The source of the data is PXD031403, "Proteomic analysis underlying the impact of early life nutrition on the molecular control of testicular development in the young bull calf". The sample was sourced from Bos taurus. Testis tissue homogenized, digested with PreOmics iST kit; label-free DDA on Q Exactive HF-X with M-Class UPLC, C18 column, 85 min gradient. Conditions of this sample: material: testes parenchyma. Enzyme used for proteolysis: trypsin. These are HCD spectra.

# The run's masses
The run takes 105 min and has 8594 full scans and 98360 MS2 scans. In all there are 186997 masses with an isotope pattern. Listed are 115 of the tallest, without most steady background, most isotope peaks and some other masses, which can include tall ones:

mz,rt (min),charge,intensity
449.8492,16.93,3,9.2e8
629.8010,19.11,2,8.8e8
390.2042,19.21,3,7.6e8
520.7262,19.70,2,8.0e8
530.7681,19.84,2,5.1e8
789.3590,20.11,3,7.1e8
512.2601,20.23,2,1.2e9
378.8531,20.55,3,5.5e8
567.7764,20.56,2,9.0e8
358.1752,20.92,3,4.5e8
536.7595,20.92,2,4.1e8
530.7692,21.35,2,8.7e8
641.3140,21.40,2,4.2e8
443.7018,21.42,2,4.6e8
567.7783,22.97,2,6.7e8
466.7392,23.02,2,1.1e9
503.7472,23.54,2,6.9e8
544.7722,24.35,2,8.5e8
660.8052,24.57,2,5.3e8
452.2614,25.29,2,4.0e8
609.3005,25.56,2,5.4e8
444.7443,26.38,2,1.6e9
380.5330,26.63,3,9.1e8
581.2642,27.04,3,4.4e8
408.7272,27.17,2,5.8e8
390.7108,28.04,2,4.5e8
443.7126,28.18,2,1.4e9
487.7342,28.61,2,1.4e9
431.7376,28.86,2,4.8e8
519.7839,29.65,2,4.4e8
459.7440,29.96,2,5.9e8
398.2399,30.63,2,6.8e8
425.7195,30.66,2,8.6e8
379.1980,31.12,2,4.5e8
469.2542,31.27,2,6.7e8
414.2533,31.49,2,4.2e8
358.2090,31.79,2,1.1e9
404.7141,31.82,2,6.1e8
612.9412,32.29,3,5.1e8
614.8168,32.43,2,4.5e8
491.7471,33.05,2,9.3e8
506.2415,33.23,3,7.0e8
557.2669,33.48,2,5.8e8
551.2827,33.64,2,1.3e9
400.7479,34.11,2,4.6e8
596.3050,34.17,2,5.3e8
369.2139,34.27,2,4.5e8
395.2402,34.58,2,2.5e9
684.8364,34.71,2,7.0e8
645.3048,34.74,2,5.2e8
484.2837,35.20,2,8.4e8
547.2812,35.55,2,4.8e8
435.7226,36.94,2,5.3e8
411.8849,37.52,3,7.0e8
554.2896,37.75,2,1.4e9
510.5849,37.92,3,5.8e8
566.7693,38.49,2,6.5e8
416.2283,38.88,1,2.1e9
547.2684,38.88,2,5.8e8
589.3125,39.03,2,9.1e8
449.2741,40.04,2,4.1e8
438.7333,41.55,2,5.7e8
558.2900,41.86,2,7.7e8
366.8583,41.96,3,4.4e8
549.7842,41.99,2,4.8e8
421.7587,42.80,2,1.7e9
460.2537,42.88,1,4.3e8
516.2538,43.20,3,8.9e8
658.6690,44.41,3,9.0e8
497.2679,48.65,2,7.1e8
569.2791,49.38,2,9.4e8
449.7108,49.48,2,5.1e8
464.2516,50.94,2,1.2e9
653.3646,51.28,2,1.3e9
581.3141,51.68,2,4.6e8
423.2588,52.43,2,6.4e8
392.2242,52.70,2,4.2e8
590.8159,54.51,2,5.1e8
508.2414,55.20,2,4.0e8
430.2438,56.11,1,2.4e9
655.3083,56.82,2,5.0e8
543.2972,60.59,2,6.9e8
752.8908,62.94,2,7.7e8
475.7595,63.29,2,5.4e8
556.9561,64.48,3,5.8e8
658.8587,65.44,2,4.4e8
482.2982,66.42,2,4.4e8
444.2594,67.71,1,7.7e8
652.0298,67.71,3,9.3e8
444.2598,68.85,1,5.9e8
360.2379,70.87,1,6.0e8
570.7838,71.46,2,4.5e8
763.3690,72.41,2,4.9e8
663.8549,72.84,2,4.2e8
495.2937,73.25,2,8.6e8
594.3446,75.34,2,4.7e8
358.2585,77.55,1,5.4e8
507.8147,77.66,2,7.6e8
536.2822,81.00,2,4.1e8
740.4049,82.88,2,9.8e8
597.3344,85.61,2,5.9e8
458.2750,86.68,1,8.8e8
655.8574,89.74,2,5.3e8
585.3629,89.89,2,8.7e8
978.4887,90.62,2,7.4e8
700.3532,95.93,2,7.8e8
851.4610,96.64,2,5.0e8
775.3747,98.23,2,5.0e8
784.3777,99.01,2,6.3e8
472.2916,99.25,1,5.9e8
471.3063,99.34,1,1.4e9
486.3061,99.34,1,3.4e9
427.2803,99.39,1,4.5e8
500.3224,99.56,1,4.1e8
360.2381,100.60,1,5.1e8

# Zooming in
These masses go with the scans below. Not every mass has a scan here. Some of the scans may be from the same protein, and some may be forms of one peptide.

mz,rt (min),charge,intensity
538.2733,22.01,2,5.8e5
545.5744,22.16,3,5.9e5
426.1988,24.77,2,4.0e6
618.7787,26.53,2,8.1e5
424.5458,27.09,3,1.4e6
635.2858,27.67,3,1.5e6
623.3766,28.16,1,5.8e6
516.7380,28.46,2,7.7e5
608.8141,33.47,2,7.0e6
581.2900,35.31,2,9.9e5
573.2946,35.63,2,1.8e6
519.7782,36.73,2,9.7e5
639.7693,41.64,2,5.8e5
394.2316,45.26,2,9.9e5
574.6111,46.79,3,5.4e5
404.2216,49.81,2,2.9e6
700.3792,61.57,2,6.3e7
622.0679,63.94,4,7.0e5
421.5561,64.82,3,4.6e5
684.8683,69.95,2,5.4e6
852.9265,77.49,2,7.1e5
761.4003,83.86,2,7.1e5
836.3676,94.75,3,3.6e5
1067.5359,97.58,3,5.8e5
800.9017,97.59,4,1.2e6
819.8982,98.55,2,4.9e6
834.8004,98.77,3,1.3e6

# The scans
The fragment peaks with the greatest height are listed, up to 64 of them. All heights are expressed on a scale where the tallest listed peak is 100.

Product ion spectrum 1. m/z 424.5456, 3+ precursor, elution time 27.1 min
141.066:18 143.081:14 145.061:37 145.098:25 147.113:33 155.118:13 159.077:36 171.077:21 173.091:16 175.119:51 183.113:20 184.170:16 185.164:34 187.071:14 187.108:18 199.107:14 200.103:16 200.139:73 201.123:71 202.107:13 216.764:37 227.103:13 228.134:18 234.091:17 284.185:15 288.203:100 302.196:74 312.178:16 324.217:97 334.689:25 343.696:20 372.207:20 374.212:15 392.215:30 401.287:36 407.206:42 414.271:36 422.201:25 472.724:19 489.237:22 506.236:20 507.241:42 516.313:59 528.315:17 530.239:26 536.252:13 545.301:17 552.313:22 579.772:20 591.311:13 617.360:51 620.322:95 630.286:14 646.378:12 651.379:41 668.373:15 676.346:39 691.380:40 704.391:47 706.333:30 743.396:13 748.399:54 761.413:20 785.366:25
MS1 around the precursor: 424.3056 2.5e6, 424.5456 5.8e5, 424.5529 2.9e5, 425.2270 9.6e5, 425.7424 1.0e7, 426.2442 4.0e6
Interpreted peaks: 175.12 [y(1)], 185.16 [a(2)], 288.20 [y(2)], 422.20 [y(7)++], 472.72 [y(8)++], 530.24 [y(9)++], 579.77 [y(10)++], 591.31 [y(5)], 706.33 [y(6)]
Best match: LVDTHDSTDLR (prob. 99%)
Protein: Trafficking protein particle complex subunit 10 (TRAPPC10, A0A3Q1M4U3)

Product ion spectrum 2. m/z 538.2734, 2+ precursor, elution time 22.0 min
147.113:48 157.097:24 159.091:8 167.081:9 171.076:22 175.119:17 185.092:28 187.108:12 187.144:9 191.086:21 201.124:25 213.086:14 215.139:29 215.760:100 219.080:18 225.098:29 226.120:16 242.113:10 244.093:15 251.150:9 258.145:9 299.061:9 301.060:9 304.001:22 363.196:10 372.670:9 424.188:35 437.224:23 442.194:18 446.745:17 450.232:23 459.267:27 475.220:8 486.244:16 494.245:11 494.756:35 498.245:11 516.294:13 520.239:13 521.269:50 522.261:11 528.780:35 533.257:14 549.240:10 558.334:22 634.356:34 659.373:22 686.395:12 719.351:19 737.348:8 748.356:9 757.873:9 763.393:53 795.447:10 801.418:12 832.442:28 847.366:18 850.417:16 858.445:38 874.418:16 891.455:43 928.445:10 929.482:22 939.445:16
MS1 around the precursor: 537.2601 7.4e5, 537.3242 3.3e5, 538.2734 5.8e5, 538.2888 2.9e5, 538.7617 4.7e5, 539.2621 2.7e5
Interpreted peaks: 157.10 [a(2)], 167.08 [b(2)-H2O], 175.12 [y(1)], 185.09 [b(2)], 363.20 [y(3)], 424.19 [b(4)-H2O], 437.22 [y(8)-H2O++], 442.19 [b(4)], 450.23 [y(4)], 486.24 [y(9)-NH3++], 494.76 [y(9)++], 521.27 [y(5)], 634.36 [y(6)], 763.39 [y(7)], 874.42 [y(8)-NH3], 891.46 [y(8)]
Best match: SPQELASTSR (prob. 99%)
Protein: Chromobox 8 (CBX8, Q0P596)

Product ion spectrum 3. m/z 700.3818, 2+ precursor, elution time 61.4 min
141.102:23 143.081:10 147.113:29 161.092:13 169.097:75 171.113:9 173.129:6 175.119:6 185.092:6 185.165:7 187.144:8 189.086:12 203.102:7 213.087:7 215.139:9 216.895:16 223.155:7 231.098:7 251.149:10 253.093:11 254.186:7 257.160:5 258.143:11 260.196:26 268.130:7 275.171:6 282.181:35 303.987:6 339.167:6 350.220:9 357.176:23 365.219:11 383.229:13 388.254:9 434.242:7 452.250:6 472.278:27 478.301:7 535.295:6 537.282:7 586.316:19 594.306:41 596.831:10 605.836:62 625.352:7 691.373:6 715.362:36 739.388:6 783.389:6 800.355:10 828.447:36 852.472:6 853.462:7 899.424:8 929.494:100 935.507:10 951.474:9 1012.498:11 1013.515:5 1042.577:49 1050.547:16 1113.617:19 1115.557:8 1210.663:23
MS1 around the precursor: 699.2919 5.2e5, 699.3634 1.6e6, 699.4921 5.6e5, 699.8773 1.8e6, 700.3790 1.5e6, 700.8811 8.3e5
Interpreted peaks: 147.11 [y(1)], 185.17 [a(2)], 257.16 [y(2)-H2O], 258.14 [y(2)-NH3], 275.17 [y(2)], 350.22 [b(3)], 388.25 [y(3)], 594.31 [y(10)++], 691.37 [prec-H2O++], 899.42 [b(8)], 935.51 [y(8)], 1012.50 [b(9)], 1050.55 [y(9)]
Best match: LVHDFTDAIIQK (prob. 95%)
Protein: Cytochrome P450 family 4 subfamily F member 3 (LOC534967, A0AAA9T2J3)
Probably mixed in: STPAITLENPDIK (2+, m/z 699.88): 189.09 [b(2)], 260.20 [y(2)], 357.18 [b(4)], 472.28 [y(4)], 586.32 [y(5)], 715.36 [y(6)], 828.45 [y(7)], 929.49 [y(8)], 1042.58 [y(9)], 1113.62 [y(10)], 1210.66 [y(11)]

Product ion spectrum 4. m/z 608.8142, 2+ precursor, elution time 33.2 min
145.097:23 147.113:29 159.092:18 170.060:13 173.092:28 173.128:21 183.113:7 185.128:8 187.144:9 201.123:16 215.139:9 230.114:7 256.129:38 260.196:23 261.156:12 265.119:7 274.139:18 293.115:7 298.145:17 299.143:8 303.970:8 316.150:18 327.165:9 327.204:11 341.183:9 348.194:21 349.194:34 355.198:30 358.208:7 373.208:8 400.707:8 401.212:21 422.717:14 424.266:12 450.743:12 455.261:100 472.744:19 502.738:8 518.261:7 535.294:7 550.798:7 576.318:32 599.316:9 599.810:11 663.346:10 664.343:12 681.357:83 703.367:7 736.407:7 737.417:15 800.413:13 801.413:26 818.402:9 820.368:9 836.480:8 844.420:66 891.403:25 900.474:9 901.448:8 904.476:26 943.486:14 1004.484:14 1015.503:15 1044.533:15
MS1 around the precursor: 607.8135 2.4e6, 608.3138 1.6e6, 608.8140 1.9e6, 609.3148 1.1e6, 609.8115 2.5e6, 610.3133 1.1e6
Interpreted peaks: 145.10 [a(2)], 147.11 [y(1)], 173.09 [b(2)], 173.13 [int(TV-CO)], 183.11 [int(TV-H2O)], 201.12 [int(TV)], 256.13 [b(3)-H2O], 261.16 [y(2)], 274.14 [b(3)], 341.18 [y(6)++], 355.20 [b(4)-H2O], 358.21 [y(3)], 373.21 [b(4)], 422.72 [y(7)++], 455.26 [y(4)], 518.26 [b(5)-H2O], 599.81 [prec-H2O++], 663.35 [y(6)-H2O], 681.36 [y(6)], 844.42 [y(7)], 943.49 [y(8)], 1044.53 [y(9)]
Best match: TATVYPEPPNK (prob. 99%)
Protein: Malic enzyme (ME1, B8Y898)

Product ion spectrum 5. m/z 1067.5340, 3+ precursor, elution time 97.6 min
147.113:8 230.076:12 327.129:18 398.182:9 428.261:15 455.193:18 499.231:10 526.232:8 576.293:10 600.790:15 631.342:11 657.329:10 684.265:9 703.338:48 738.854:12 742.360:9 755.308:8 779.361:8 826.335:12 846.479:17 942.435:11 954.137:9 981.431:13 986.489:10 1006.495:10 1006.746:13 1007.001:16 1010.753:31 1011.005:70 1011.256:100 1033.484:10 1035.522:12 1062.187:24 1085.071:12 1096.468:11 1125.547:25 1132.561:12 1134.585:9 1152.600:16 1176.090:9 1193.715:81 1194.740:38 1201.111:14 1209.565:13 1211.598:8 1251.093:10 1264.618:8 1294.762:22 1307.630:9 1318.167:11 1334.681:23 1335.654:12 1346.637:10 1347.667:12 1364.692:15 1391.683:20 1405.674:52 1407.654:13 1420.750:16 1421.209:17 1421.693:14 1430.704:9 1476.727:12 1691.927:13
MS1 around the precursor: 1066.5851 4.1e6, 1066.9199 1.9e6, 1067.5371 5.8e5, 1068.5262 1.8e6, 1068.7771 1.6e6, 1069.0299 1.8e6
Interpreted peaks: 147.11 [y(1)], 576.29 [y(5)], 742.36 [y(13)++], 779.36 [b(7)], 1033.48 [y(9)], 1132.56 [y(10)], 1176.09 [y(21)++], 1211.60 [y(22)++], 1346.64 [y(12)], 1421.21 [y(26)-H2O++], 1421.69 [y(26)-NH3++], 1476.73 [b(14)]
Best match: DLINEGHAATQLVNQLHDVVVENDNLSDK (prob. 90%)
Protein: Replication factor C subunit 4 (RFC4, A0A3Q1M190)

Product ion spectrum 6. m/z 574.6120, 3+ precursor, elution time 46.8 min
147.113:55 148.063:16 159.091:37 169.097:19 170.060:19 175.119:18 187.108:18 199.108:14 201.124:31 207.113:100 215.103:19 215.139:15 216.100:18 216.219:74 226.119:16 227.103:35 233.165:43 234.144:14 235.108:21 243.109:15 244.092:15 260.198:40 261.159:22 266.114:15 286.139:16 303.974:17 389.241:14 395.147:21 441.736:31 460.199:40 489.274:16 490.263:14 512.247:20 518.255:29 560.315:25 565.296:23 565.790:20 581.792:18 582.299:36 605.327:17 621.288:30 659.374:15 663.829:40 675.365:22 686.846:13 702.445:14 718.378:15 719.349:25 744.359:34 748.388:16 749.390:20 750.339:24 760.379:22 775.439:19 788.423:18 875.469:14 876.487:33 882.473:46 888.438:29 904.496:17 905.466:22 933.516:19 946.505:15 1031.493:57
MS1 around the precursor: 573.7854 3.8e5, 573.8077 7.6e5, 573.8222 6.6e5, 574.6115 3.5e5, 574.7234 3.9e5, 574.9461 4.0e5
Interpreted peaks: 147.11 [y(1)], 207.11 [a(2)], 235.11 [b(2)], 260.20 [y(2)], 489.27 [y(4)], 686.85 [y(12)++], 744.36 [y(13)++], 1031.49 [y(9)]
Best match: SFDVNKPGC[Carbamidomethyl]EVNDLK (prob. 90%)
Protein: a variant or close relative of Eukaryotic translation initiation factor 2 subunit 3 (EIF2S3, Q2KHU8)

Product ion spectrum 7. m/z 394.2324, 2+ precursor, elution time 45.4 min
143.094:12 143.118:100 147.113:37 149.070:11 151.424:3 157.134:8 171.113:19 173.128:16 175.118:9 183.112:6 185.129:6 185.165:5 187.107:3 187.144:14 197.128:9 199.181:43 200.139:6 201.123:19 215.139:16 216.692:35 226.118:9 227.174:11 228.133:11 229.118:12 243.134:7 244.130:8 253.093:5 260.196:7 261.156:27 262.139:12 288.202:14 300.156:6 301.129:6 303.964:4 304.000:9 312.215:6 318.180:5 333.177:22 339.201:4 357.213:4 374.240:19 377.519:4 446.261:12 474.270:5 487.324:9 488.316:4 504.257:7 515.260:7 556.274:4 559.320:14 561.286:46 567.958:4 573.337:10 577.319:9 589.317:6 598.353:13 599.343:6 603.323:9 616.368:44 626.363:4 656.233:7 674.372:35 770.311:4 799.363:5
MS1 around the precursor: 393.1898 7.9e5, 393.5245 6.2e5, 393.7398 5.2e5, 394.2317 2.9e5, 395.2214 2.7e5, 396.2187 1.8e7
Interpreted peaks: 147.11 [y(1)], 199.18 [a(2)], 227.17 [b(2)], 244.13 [y(2)-H2O], 262.14 [y(2)], 300.16 [int(DIA)], 333.18 [y(3)], 446.26 [y(4)], 561.29 [y(5)], 674.37 [y(6)]
Best match: LLDIADK (prob. 99%)
Protein: Replication factor C subunit 4 (RFC4, A0A3Q1M190)

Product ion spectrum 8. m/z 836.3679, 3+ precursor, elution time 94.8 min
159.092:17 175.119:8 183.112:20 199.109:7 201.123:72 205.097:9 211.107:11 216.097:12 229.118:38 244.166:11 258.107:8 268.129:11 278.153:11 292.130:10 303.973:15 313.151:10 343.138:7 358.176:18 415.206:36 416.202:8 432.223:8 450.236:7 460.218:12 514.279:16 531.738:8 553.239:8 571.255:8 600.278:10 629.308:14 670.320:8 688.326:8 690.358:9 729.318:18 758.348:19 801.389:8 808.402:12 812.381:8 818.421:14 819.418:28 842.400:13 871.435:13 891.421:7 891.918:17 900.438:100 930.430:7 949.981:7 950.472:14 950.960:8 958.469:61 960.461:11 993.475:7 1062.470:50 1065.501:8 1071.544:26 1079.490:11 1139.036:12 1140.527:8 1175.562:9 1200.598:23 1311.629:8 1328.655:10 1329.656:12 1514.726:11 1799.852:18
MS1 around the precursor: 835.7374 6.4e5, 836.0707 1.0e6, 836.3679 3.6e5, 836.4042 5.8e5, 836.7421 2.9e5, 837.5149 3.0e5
Interpreted peaks: 159.09 [immonium W], 216.10 [b(2)], 244.17 [y(2)], 531.74 [y(8)++], 690.36 [y(5)], 1062.47 [y(8)], 1175.56 [y(9)]
Best match: SQMYSTDYDQILPDC[Carbamidomethyl]YPWPK (prob. 90%)
Protein: Malic enzyme (ME1, B8Y898)

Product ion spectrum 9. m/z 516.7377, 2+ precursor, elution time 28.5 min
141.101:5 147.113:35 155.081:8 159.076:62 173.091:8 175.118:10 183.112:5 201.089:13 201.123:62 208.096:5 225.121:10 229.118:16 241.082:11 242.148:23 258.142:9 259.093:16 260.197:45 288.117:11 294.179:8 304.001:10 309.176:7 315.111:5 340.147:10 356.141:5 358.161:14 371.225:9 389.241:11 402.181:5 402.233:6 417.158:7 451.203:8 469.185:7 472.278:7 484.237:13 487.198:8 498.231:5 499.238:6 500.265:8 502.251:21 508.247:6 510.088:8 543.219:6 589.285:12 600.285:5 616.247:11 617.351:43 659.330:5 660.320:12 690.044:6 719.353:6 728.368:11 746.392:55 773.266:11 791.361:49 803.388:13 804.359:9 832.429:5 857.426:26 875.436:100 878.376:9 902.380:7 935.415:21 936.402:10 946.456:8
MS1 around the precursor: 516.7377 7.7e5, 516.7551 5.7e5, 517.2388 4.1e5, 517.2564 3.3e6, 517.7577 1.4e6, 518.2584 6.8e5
Interpreted peaks: 147.11 [y(1)], 155.08 [b(2)], 260.20 [y(2)], 315.11 [b(3)], 543.22 [b(5)], 773.27 [b(7)], 878.38 [y(7)], 935.42 [y(8)]
Best match: PGC[Carbamidomethyl]EVDDLK (prob. 70%)
Protein: Eukaryotic translation initiation factor 2 subunit 3 (EIF2S3, Q2KHU8), if the peptide is right

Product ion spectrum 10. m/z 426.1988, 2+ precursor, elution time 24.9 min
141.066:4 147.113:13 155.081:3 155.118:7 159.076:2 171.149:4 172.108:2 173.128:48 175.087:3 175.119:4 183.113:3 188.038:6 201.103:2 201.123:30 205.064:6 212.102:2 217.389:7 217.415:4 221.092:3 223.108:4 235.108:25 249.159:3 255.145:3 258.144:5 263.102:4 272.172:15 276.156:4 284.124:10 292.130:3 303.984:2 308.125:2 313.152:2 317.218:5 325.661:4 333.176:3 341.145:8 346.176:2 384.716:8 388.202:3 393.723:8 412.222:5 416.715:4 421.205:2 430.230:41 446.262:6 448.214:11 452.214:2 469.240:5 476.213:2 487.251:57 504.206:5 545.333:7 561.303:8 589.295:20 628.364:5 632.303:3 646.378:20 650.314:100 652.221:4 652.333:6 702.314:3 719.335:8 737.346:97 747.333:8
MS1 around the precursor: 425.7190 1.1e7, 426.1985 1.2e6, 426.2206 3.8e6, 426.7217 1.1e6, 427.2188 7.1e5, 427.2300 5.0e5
Interpreted peaks: no ion series assigned
Best match: no peptide assigned

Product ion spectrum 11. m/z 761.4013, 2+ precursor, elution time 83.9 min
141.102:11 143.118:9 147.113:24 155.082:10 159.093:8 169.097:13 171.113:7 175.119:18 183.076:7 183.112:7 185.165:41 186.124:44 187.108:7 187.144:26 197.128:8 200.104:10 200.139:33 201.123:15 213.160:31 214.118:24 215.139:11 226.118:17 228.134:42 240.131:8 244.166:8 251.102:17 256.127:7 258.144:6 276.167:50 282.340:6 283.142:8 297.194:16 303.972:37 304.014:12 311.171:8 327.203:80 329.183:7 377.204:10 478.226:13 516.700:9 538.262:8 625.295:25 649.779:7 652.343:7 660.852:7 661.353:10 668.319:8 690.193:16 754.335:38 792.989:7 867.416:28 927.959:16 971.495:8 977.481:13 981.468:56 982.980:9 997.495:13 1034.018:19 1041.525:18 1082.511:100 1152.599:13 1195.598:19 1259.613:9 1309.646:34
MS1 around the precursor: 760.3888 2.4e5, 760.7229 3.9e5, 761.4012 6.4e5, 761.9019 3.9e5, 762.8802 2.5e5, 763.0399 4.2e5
Interpreted peaks: 175.12 [y(1)], 185.17 [a(2)], 187.14 [int(LT-CO)], 197.13 [int(LT-H2O)], 200.14 [int(LN-CO)], 213.16 [b(2)], 215.14 [int(LT)], 228.13 [int(LN)], 276.17 [y(2)], 311.17 [int(NLT-H2O)], 327.20 [b(3)], 329.18 [int(NLT)], 478.23 [y(4)], 625.30 [y(5)], 754.34 [y(6)], 867.42 [y(7)], 981.47 [y(8)], 1082.51 [y(9)], 1195.60 [y(10)], 1309.65 [y(11)]
Best match: VLNLTNLEFSDTR (prob. 99%)
Protein: GRC5 (PHF2, A0AAA9SP28)

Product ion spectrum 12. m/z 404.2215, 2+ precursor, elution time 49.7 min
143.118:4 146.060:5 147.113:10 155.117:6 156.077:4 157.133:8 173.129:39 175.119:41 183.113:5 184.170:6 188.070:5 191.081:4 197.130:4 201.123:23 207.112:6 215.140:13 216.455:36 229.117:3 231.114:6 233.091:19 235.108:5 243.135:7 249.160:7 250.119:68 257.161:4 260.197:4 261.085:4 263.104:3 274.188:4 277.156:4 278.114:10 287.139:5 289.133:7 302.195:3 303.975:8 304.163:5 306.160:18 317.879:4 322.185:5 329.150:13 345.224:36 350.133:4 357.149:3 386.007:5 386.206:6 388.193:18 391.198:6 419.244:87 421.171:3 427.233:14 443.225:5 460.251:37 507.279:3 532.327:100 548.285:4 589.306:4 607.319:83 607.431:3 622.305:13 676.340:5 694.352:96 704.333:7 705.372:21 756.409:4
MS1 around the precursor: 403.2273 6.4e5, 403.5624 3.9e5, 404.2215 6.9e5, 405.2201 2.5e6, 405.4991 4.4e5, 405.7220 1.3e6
Interpreted peaks: 173.13 [a(2)], 175.12 [y(1)], 183.11 [b(2)-H2O], 201.12 [b(2)], 257.16 [y(2)-NH3], 274.19 [y(2)], 304.16 [y(5)++], 345.22 [y(3)], 350.13 [int(SFD)], 421.17 [int(SFDA)], 443.23 [y(4)-NH3], 460.25 [y(4)], 589.31 [y(5)-H2O], 607.32 [y(5)], 676.34 [y(6)-H2O], 694.35 [y(6)]
Best match: LSFDAVR (prob. 99%)
Protein: Stromal interaction molecule 1 (STIM1, Q58CP9)

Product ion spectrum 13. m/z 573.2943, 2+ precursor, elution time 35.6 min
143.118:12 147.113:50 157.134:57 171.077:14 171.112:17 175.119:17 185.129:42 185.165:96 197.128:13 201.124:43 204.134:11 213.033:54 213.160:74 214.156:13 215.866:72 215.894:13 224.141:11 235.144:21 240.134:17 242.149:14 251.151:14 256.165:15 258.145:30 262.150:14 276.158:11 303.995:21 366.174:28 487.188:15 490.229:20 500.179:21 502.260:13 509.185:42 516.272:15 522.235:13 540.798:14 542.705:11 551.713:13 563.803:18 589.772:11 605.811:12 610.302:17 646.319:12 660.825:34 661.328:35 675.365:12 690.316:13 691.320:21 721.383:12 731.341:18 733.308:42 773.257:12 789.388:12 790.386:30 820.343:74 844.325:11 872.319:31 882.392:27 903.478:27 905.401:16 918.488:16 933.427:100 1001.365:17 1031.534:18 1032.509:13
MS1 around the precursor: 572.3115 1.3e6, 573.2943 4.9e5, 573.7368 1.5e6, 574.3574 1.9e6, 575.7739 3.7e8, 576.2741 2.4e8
Interpreted peaks: 175.12 [y(1)], 185.17 [a(2)], 213.16 [b(2)], 240.13 [int(LSG-H2O)], 258.15 [int(LSG)], 490.23 [y(4)], 733.31 [y(7)], 820.34 [y(8)], 933.43 [y(9)], 1032.51 [y(10)]
Best match: LVLSGADGEER (prob. 99%)
Protein: Thiamine-triphosphatase (THTPA, Q8MKF1)

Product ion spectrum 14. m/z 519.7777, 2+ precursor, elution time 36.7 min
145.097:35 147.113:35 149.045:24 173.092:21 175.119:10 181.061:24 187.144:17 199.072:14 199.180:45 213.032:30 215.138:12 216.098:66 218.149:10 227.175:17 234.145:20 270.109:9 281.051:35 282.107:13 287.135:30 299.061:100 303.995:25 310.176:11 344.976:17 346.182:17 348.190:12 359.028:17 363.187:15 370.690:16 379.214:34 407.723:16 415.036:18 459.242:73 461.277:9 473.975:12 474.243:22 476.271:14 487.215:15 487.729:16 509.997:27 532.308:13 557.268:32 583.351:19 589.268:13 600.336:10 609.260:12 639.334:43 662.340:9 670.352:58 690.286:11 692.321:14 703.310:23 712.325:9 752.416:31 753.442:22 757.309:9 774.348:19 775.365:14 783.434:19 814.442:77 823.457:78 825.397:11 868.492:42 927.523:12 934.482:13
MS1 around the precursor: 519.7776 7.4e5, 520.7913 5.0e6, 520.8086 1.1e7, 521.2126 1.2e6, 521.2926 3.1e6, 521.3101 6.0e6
Interpreted peaks: 147.11 [y(1)], 199.07 [b(2)-NH3], 216.10 [b(2)], 234.15 [y(2)], 270.11 [b(3)-NH3], 287.14 [b(3)], 348.19 [int(AIY)], 363.19 [y(3)], 459.24 [y(4)-NH3], 461.28 [int(AIYL)], 476.27 [y(4)], 639.33 [y(5)], 752.42 [y(6)], 823.46 [y(7)], 934.48 [y(8)-NH3]
Best match: SQAIYLESK (prob. 99%)
Protein: Sin3 histone deacetylase corepressor complex component SDS3 (SUDS3, A6H6W9)

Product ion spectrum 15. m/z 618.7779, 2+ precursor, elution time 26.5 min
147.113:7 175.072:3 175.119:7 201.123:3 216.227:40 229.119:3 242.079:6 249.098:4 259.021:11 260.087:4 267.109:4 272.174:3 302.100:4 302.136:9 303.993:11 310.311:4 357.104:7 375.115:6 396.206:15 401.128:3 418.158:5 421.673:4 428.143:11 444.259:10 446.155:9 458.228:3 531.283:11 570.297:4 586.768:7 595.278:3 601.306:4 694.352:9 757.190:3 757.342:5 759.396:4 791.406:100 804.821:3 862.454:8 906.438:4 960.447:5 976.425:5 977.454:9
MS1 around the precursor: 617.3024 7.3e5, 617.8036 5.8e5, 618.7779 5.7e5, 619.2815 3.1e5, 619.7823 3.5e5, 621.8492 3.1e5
Interpreted peaks: 175.12 [y(1)], 242.08 [b(3)-H2O], 260.09 [b(3)], 302.10 [int(DDA)], 357.10 [b(4)-H2O], 375.12 [b(4)], 396.21 [y(7)++], 418.16 [a(5)], 428.14 [b(5)-H2O], 444.26 [y(4)], 446.16 [b(5)], 531.28 [y(5)], 694.35 [y(6)], 791.41 [y(7)], 862.45 [y(8)], 960.45 [y(9)-NH3], 977.45 [y(9)]
Best match: GSDDAPYSPTAR (prob. 99%)
Protein: GRC5 (PHF2, A0AAA9SP28)

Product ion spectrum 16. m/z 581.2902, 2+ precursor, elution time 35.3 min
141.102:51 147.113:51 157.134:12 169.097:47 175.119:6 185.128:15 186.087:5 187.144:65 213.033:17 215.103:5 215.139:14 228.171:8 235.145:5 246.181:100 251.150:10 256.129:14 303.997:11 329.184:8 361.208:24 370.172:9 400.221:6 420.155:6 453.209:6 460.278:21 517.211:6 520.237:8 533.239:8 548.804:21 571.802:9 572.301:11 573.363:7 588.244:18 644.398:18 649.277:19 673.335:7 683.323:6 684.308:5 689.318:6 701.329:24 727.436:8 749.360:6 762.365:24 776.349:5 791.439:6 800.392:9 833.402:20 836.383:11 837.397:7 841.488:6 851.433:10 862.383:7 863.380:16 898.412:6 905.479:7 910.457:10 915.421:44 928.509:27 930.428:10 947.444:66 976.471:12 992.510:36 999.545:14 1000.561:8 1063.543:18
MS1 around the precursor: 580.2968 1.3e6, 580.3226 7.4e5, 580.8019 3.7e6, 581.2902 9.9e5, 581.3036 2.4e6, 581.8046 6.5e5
Interpreted peaks: 175.12 [y(1)], 187.14 [a(2)], 215.14 [b(2)], 329.18 [b(3)], 400.22 [b(4)], 520.24 [y(4)], 649.28 [y(5)], 762.37 [y(6)], 833.40 [y(7)], 947.44 [y(8)]
Best match: TINALEEESR (prob. 99%)
Protein: TIR domain-containing adapter molecule 2 (TICAM2, Q2LGB7)

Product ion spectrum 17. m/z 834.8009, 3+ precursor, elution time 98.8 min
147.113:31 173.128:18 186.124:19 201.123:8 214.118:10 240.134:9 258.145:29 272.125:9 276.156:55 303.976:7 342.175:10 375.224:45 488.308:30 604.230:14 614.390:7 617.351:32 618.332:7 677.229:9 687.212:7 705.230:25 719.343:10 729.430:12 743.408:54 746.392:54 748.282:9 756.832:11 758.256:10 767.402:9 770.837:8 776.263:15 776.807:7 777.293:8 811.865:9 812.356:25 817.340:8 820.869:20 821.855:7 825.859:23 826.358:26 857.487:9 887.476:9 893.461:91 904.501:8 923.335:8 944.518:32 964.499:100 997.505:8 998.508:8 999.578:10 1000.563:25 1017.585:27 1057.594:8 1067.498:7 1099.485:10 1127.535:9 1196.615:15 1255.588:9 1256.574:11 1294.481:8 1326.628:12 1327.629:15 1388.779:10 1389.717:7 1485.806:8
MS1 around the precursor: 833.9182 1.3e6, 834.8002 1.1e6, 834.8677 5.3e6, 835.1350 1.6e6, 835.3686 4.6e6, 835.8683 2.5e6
Interpreted peaks: 729.43 [y(6)], 743.41 [y(13)++], 857.49 [y(7)], 904.50 [b(8)], 944.52 [y(8)], 999.58 [b(9)-H2O], 1000.56 [b(9)-NH3], 1017.59 [b(9)], 1057.59 [y(9)], 1485.81 [y(13)]
Best match: QQLNIHGLLPPSFISQDVQVLR (prob. 90%)
Protein: Malic enzyme (ME1, B8Y898)
Probably mixed in: NVQAEEMVEFSSGLK (2+, m/z 834.40): 147.11 [y(1)], 214.12 [b(2)], 342.18 [b(3)], 997.51 [y(9)], 1255.59 [y(11)], 1326.63 [y(12)]

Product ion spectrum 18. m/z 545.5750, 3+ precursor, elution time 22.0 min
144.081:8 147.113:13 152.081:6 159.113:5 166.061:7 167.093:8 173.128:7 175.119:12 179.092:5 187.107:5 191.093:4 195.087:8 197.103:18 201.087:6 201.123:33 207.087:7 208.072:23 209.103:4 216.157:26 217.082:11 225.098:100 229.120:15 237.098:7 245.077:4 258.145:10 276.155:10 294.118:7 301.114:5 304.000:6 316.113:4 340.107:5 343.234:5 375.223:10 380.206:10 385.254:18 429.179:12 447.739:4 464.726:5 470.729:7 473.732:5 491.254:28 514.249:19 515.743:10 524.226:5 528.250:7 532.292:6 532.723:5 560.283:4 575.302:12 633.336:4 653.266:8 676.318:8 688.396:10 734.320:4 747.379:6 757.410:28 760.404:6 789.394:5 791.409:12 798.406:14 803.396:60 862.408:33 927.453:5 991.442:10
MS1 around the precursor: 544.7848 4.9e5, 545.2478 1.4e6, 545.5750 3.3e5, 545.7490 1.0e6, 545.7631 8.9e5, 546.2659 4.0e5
Interpreted peaks: no ion series assigned
Best match: unassigned

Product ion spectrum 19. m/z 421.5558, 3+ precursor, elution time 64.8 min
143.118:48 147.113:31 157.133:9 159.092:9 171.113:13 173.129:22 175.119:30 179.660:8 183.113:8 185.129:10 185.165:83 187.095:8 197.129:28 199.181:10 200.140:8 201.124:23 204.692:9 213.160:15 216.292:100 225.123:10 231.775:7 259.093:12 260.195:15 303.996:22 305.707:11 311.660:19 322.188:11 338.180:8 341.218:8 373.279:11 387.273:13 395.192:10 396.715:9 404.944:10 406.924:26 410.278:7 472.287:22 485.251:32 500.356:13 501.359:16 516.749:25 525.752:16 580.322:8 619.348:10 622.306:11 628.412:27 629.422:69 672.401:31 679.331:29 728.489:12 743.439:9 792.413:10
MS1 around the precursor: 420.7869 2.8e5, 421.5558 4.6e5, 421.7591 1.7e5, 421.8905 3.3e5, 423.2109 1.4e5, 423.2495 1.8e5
Interpreted peaks: 175.12 [y(1)], 185.17 [a(2)], 213.16 [b(2)], 311.66 [y(4)++], 322.19 [y(2)], 396.72 [y(6)++], 485.25 [y(3)], 516.75 [y(8)-H2O++], 525.75 [y(8)++], 622.31 [y(4)], 679.33 [y(5)], 792.41 [y(6)]
Best match: LVEELGHYFR (prob. 99%)
Protein: Cytochrome P450 family 4 subfamily F member 3 (LOC534967, A0AAA9T2J3)
Probably mixed in: LVQLLVR (2+, m/z 420.79): 341.22 [b(3)], 387.27 [y(3)], 500.36 [y(4)], 628.41 [y(5)]

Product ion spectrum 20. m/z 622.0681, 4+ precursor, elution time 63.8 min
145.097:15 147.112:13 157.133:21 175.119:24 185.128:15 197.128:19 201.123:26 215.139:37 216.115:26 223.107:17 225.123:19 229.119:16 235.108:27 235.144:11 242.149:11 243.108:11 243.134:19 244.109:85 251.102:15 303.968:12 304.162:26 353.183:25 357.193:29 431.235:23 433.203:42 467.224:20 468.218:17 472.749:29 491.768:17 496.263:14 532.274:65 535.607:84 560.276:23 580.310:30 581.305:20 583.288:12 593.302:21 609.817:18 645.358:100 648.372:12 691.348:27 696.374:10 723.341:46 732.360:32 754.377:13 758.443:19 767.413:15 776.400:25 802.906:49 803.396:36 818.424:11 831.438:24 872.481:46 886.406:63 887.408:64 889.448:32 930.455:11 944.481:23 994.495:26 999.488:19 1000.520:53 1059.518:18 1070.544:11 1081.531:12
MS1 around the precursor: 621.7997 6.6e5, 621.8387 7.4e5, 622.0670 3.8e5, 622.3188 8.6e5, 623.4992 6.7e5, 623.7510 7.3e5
Interpreted peaks: 175.12 [y(1)], 201.12 [b(2)], 496.26 [y(4)], 581.31 [y(11)++], 583.29 [y(5)], 593.30 [y(17)+++], 609.82 [y(12)++], 691.35 [y(13)++], 696.37 [y(6)], 767.41 [y(7)], 776.40 [y(15)++], 889.45 [y(17)++]
Best match: LSAYTATPEAVYGASHVAISPSHR (prob. 90%)
Protein: leucine--tRNA ligase (LARS2, E1B768)
Probably mixed in: GWLYYEAGQR (2+, m/z 621.80): 244.11 [b(2)], 357.19 [b(3)], 431.24 [y(4)], 560.28 [y(5)], 723.34 [y(6)], 886.41 [y(7)], 999.49 [y(8)]

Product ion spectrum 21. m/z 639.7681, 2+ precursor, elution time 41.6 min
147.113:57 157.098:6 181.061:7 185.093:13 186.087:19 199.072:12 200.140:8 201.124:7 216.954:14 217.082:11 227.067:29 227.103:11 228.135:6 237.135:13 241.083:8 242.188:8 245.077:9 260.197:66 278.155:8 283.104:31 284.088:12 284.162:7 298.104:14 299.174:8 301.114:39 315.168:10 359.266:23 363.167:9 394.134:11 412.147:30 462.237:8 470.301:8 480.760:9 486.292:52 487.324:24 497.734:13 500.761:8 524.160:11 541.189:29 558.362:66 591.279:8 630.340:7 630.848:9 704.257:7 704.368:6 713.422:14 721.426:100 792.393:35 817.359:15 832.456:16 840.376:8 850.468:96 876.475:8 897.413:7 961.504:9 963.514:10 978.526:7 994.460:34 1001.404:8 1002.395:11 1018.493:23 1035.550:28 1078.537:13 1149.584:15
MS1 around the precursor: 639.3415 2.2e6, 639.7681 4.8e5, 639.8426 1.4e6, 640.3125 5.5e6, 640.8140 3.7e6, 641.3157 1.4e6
Interpreted peaks: 147.11 [y(1)], 278.16 [y(2)], 897.41 [y(7)], 1001.40 [b(8)]
Best match: HDEEDFVEMK (prob. 90%)
Protein: Sin3 histone deacetylase corepressor complex component SDS3 (SUDS3, A6H6W9)
Probably mixed in: KADSYGAVPELK (2+, m/z 639.34): 200.14 [b(2)], 260.20 [y(2)], 315.17 [b(3)], 486.29 [y(4)], 713.42 [y(7)], 792.39 [b(8)], 963.51 [y(9)], 1078.54 [y(10)], 1149.58 [y(11)]

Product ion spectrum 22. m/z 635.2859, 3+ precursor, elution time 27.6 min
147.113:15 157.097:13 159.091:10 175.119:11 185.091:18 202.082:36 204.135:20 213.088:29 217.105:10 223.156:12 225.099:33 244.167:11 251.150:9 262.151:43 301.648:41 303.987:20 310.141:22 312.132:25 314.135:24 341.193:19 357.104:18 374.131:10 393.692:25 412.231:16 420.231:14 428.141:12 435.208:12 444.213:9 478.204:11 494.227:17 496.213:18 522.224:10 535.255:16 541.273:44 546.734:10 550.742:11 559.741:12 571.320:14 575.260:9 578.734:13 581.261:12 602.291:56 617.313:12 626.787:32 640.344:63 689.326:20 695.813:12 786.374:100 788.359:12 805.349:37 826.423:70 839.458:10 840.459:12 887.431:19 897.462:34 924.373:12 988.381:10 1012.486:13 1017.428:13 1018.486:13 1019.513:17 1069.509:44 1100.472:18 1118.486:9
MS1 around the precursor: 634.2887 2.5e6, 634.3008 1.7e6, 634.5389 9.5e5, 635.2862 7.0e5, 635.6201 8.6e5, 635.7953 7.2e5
Interpreted peaks: 157.10 [int(SP-CO)], 175.12 [y(1)], 185.09 [int(SP)], 213.09 [int(PD)], 225.10 [b(2)], 262.15 [y(2)], 301.65 [y(6)++], 310.14 [int(PPD)], 312.13 [b(3)], 314.14 [int(PDT)], 393.69 [y(8)++], 435.21 [y(9)-H2O++], 444.21 [y(9)++], 478.20 [b(5)-H2O], 494.23 [int(PSPPD)], 496.21 [b(5)], 522.22 [int(PPDPD)], 550.74 [b(11)-H2O++], 559.74 [b(11)++], 575.26 [b(6)-H2O], 602.29 [y(6)], 689.33 [y(7)], 695.81 [y(14)-H2O++], 786.37 [y(8)], 788.36 [y(16)-NH3++], 805.35 [b(8)], 887.43 [y(9)], 1017.43 [b(10)], 1100.47 [b(11)-H2O], 1118.49 [b(11)]
Best match: SHSPSPPDPDTPSPAGDSR (prob. 99%)
Protein: Stromal interaction molecule 1 (STIM1, Q58CP9)

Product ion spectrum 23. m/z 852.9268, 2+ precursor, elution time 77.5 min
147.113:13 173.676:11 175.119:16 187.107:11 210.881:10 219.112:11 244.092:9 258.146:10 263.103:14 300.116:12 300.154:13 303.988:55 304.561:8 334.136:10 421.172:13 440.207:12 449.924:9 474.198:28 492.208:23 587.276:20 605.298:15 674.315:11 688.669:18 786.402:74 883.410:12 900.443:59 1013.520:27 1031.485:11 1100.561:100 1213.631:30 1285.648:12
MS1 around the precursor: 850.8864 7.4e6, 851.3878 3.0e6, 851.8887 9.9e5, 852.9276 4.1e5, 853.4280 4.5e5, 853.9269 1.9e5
Interpreted peaks: 147.11 [y(1)], 258.15 [y(2)-H2O], 263.10 [int(FD)], 300.15 [int(DAI)], 421.17 [b(4)], 474.20 [b(5)-H2O], 492.21 [b(5)], 587.28 [b(6)-H2O], 605.30 [b(6)], 674.32 [b(7)-H2O], 786.40 [y(7)], 883.41 [y(8)-NH3], 900.44 [y(8)], 1013.52 [y(9)], 1100.56 [y(10)], 1213.63 [y(11)]
Best match: GTFDAISLNPDNAIEK (prob. 90%)
Protein: EEF1A lysine methyltransferase 2 (EEF1AKMT2, A0AAA9S7G4)

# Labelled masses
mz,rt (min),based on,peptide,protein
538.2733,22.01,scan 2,SPQELASTSR,CBX8
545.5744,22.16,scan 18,unlabelled,-
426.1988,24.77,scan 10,unlabelled,-
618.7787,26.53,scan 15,GSDDAPYSPTAR,PHF2
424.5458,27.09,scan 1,LVDTHDSTDLR,TRAPPC10
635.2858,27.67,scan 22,SHSPSPPDPDTPSPAGDSR,STIM1
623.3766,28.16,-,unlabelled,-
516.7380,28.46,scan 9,PGC[Carbamidomethyl]EVDDLK (uncertain),"EIF2S3, if the peptide is right"
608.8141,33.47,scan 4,TATVYPEPPNK,ME1
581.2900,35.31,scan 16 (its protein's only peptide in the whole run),TINALEEESR,TICAM2 (rests on one peptide)
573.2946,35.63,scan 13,LVLSGADGEER,THTPA
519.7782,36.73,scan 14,SQAIYLESK,SUDS3
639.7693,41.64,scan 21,HDEEDFVEMK,SUDS3
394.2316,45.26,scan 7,LLDIADK,RFC4
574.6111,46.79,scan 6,SFDVNKPGC[Carbamidomethyl]EVNDLK,a variant or close relative of EIF2S3
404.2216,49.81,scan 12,LSFDAVR,STIM1
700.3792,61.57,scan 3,LVHDFTDAIIQK,Cytochrome P450 family 4 subfamily F member 3 (A0AAA9T2J3)
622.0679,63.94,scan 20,LSAYTATPEAVYGASHVAISPSHR,LARS2
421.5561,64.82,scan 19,LVEELGHYFR,Cytochrome P450 family 4 subfamily F member 3 (A0AAA9T2J3)
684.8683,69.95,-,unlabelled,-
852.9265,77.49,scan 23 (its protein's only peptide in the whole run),GTFDAISLNPDNAIEK,EEF1AKMT2 (rests on one peptide)
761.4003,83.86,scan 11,VLNLTNLEFSDTR,PHF2
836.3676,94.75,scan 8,SQMYSTDYDQILPDC[Carbamidomethyl]YPWPK,ME1
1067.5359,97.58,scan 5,DLINEGHAATQLVNQLHDVVVENDNLSDK,RFC4
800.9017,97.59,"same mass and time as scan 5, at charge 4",DLINEGHAATQLVNQLHDVVVENDNLSDK,RFC4
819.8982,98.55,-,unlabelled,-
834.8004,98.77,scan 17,QQLNIHGLLPPSFISQDVQVLR,ME1

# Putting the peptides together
- Scans 3 and 19: 2 peptides of Cytochrome P450 family 4 subfamily F member 3 (LOC534967, A0AAA9T2J3). These scans cover residues 94-103 and 280-291 of its 540 residues.
- Scans 4, 8 and 17: 3 peptides of Malic enzyme (ME1, B8Y898). These scans cover residues 36-57, 526-536 and 542-561 of its 571 residues.
- Scans 5 and 7: 2 peptides of Replication factor C subunit 4 (RFC4, A0A3Q1M190). These scans cover residues 211-217 and 295-323 of its 364 residues.
- Scans 11 and 15: 2 peptides of GRC5 (PHF2, A0AAA9SP28). These scans cover residues 217-229 and 923-934 of its 1128 residues.
- Scans 12 and 22: 2 peptides of Stromal interaction molecule 1 (STIM1, Q58CP9). These scans cover residues 61-67 and 614-632 of its 683 residues.
- Scans 14 and 21: 2 peptides of Sin3 histone deacetylase corepressor complex component SDS3 (SUDS3, A6H6W9). These scans cover residues 60-69 and 272-280 of its 328 residues.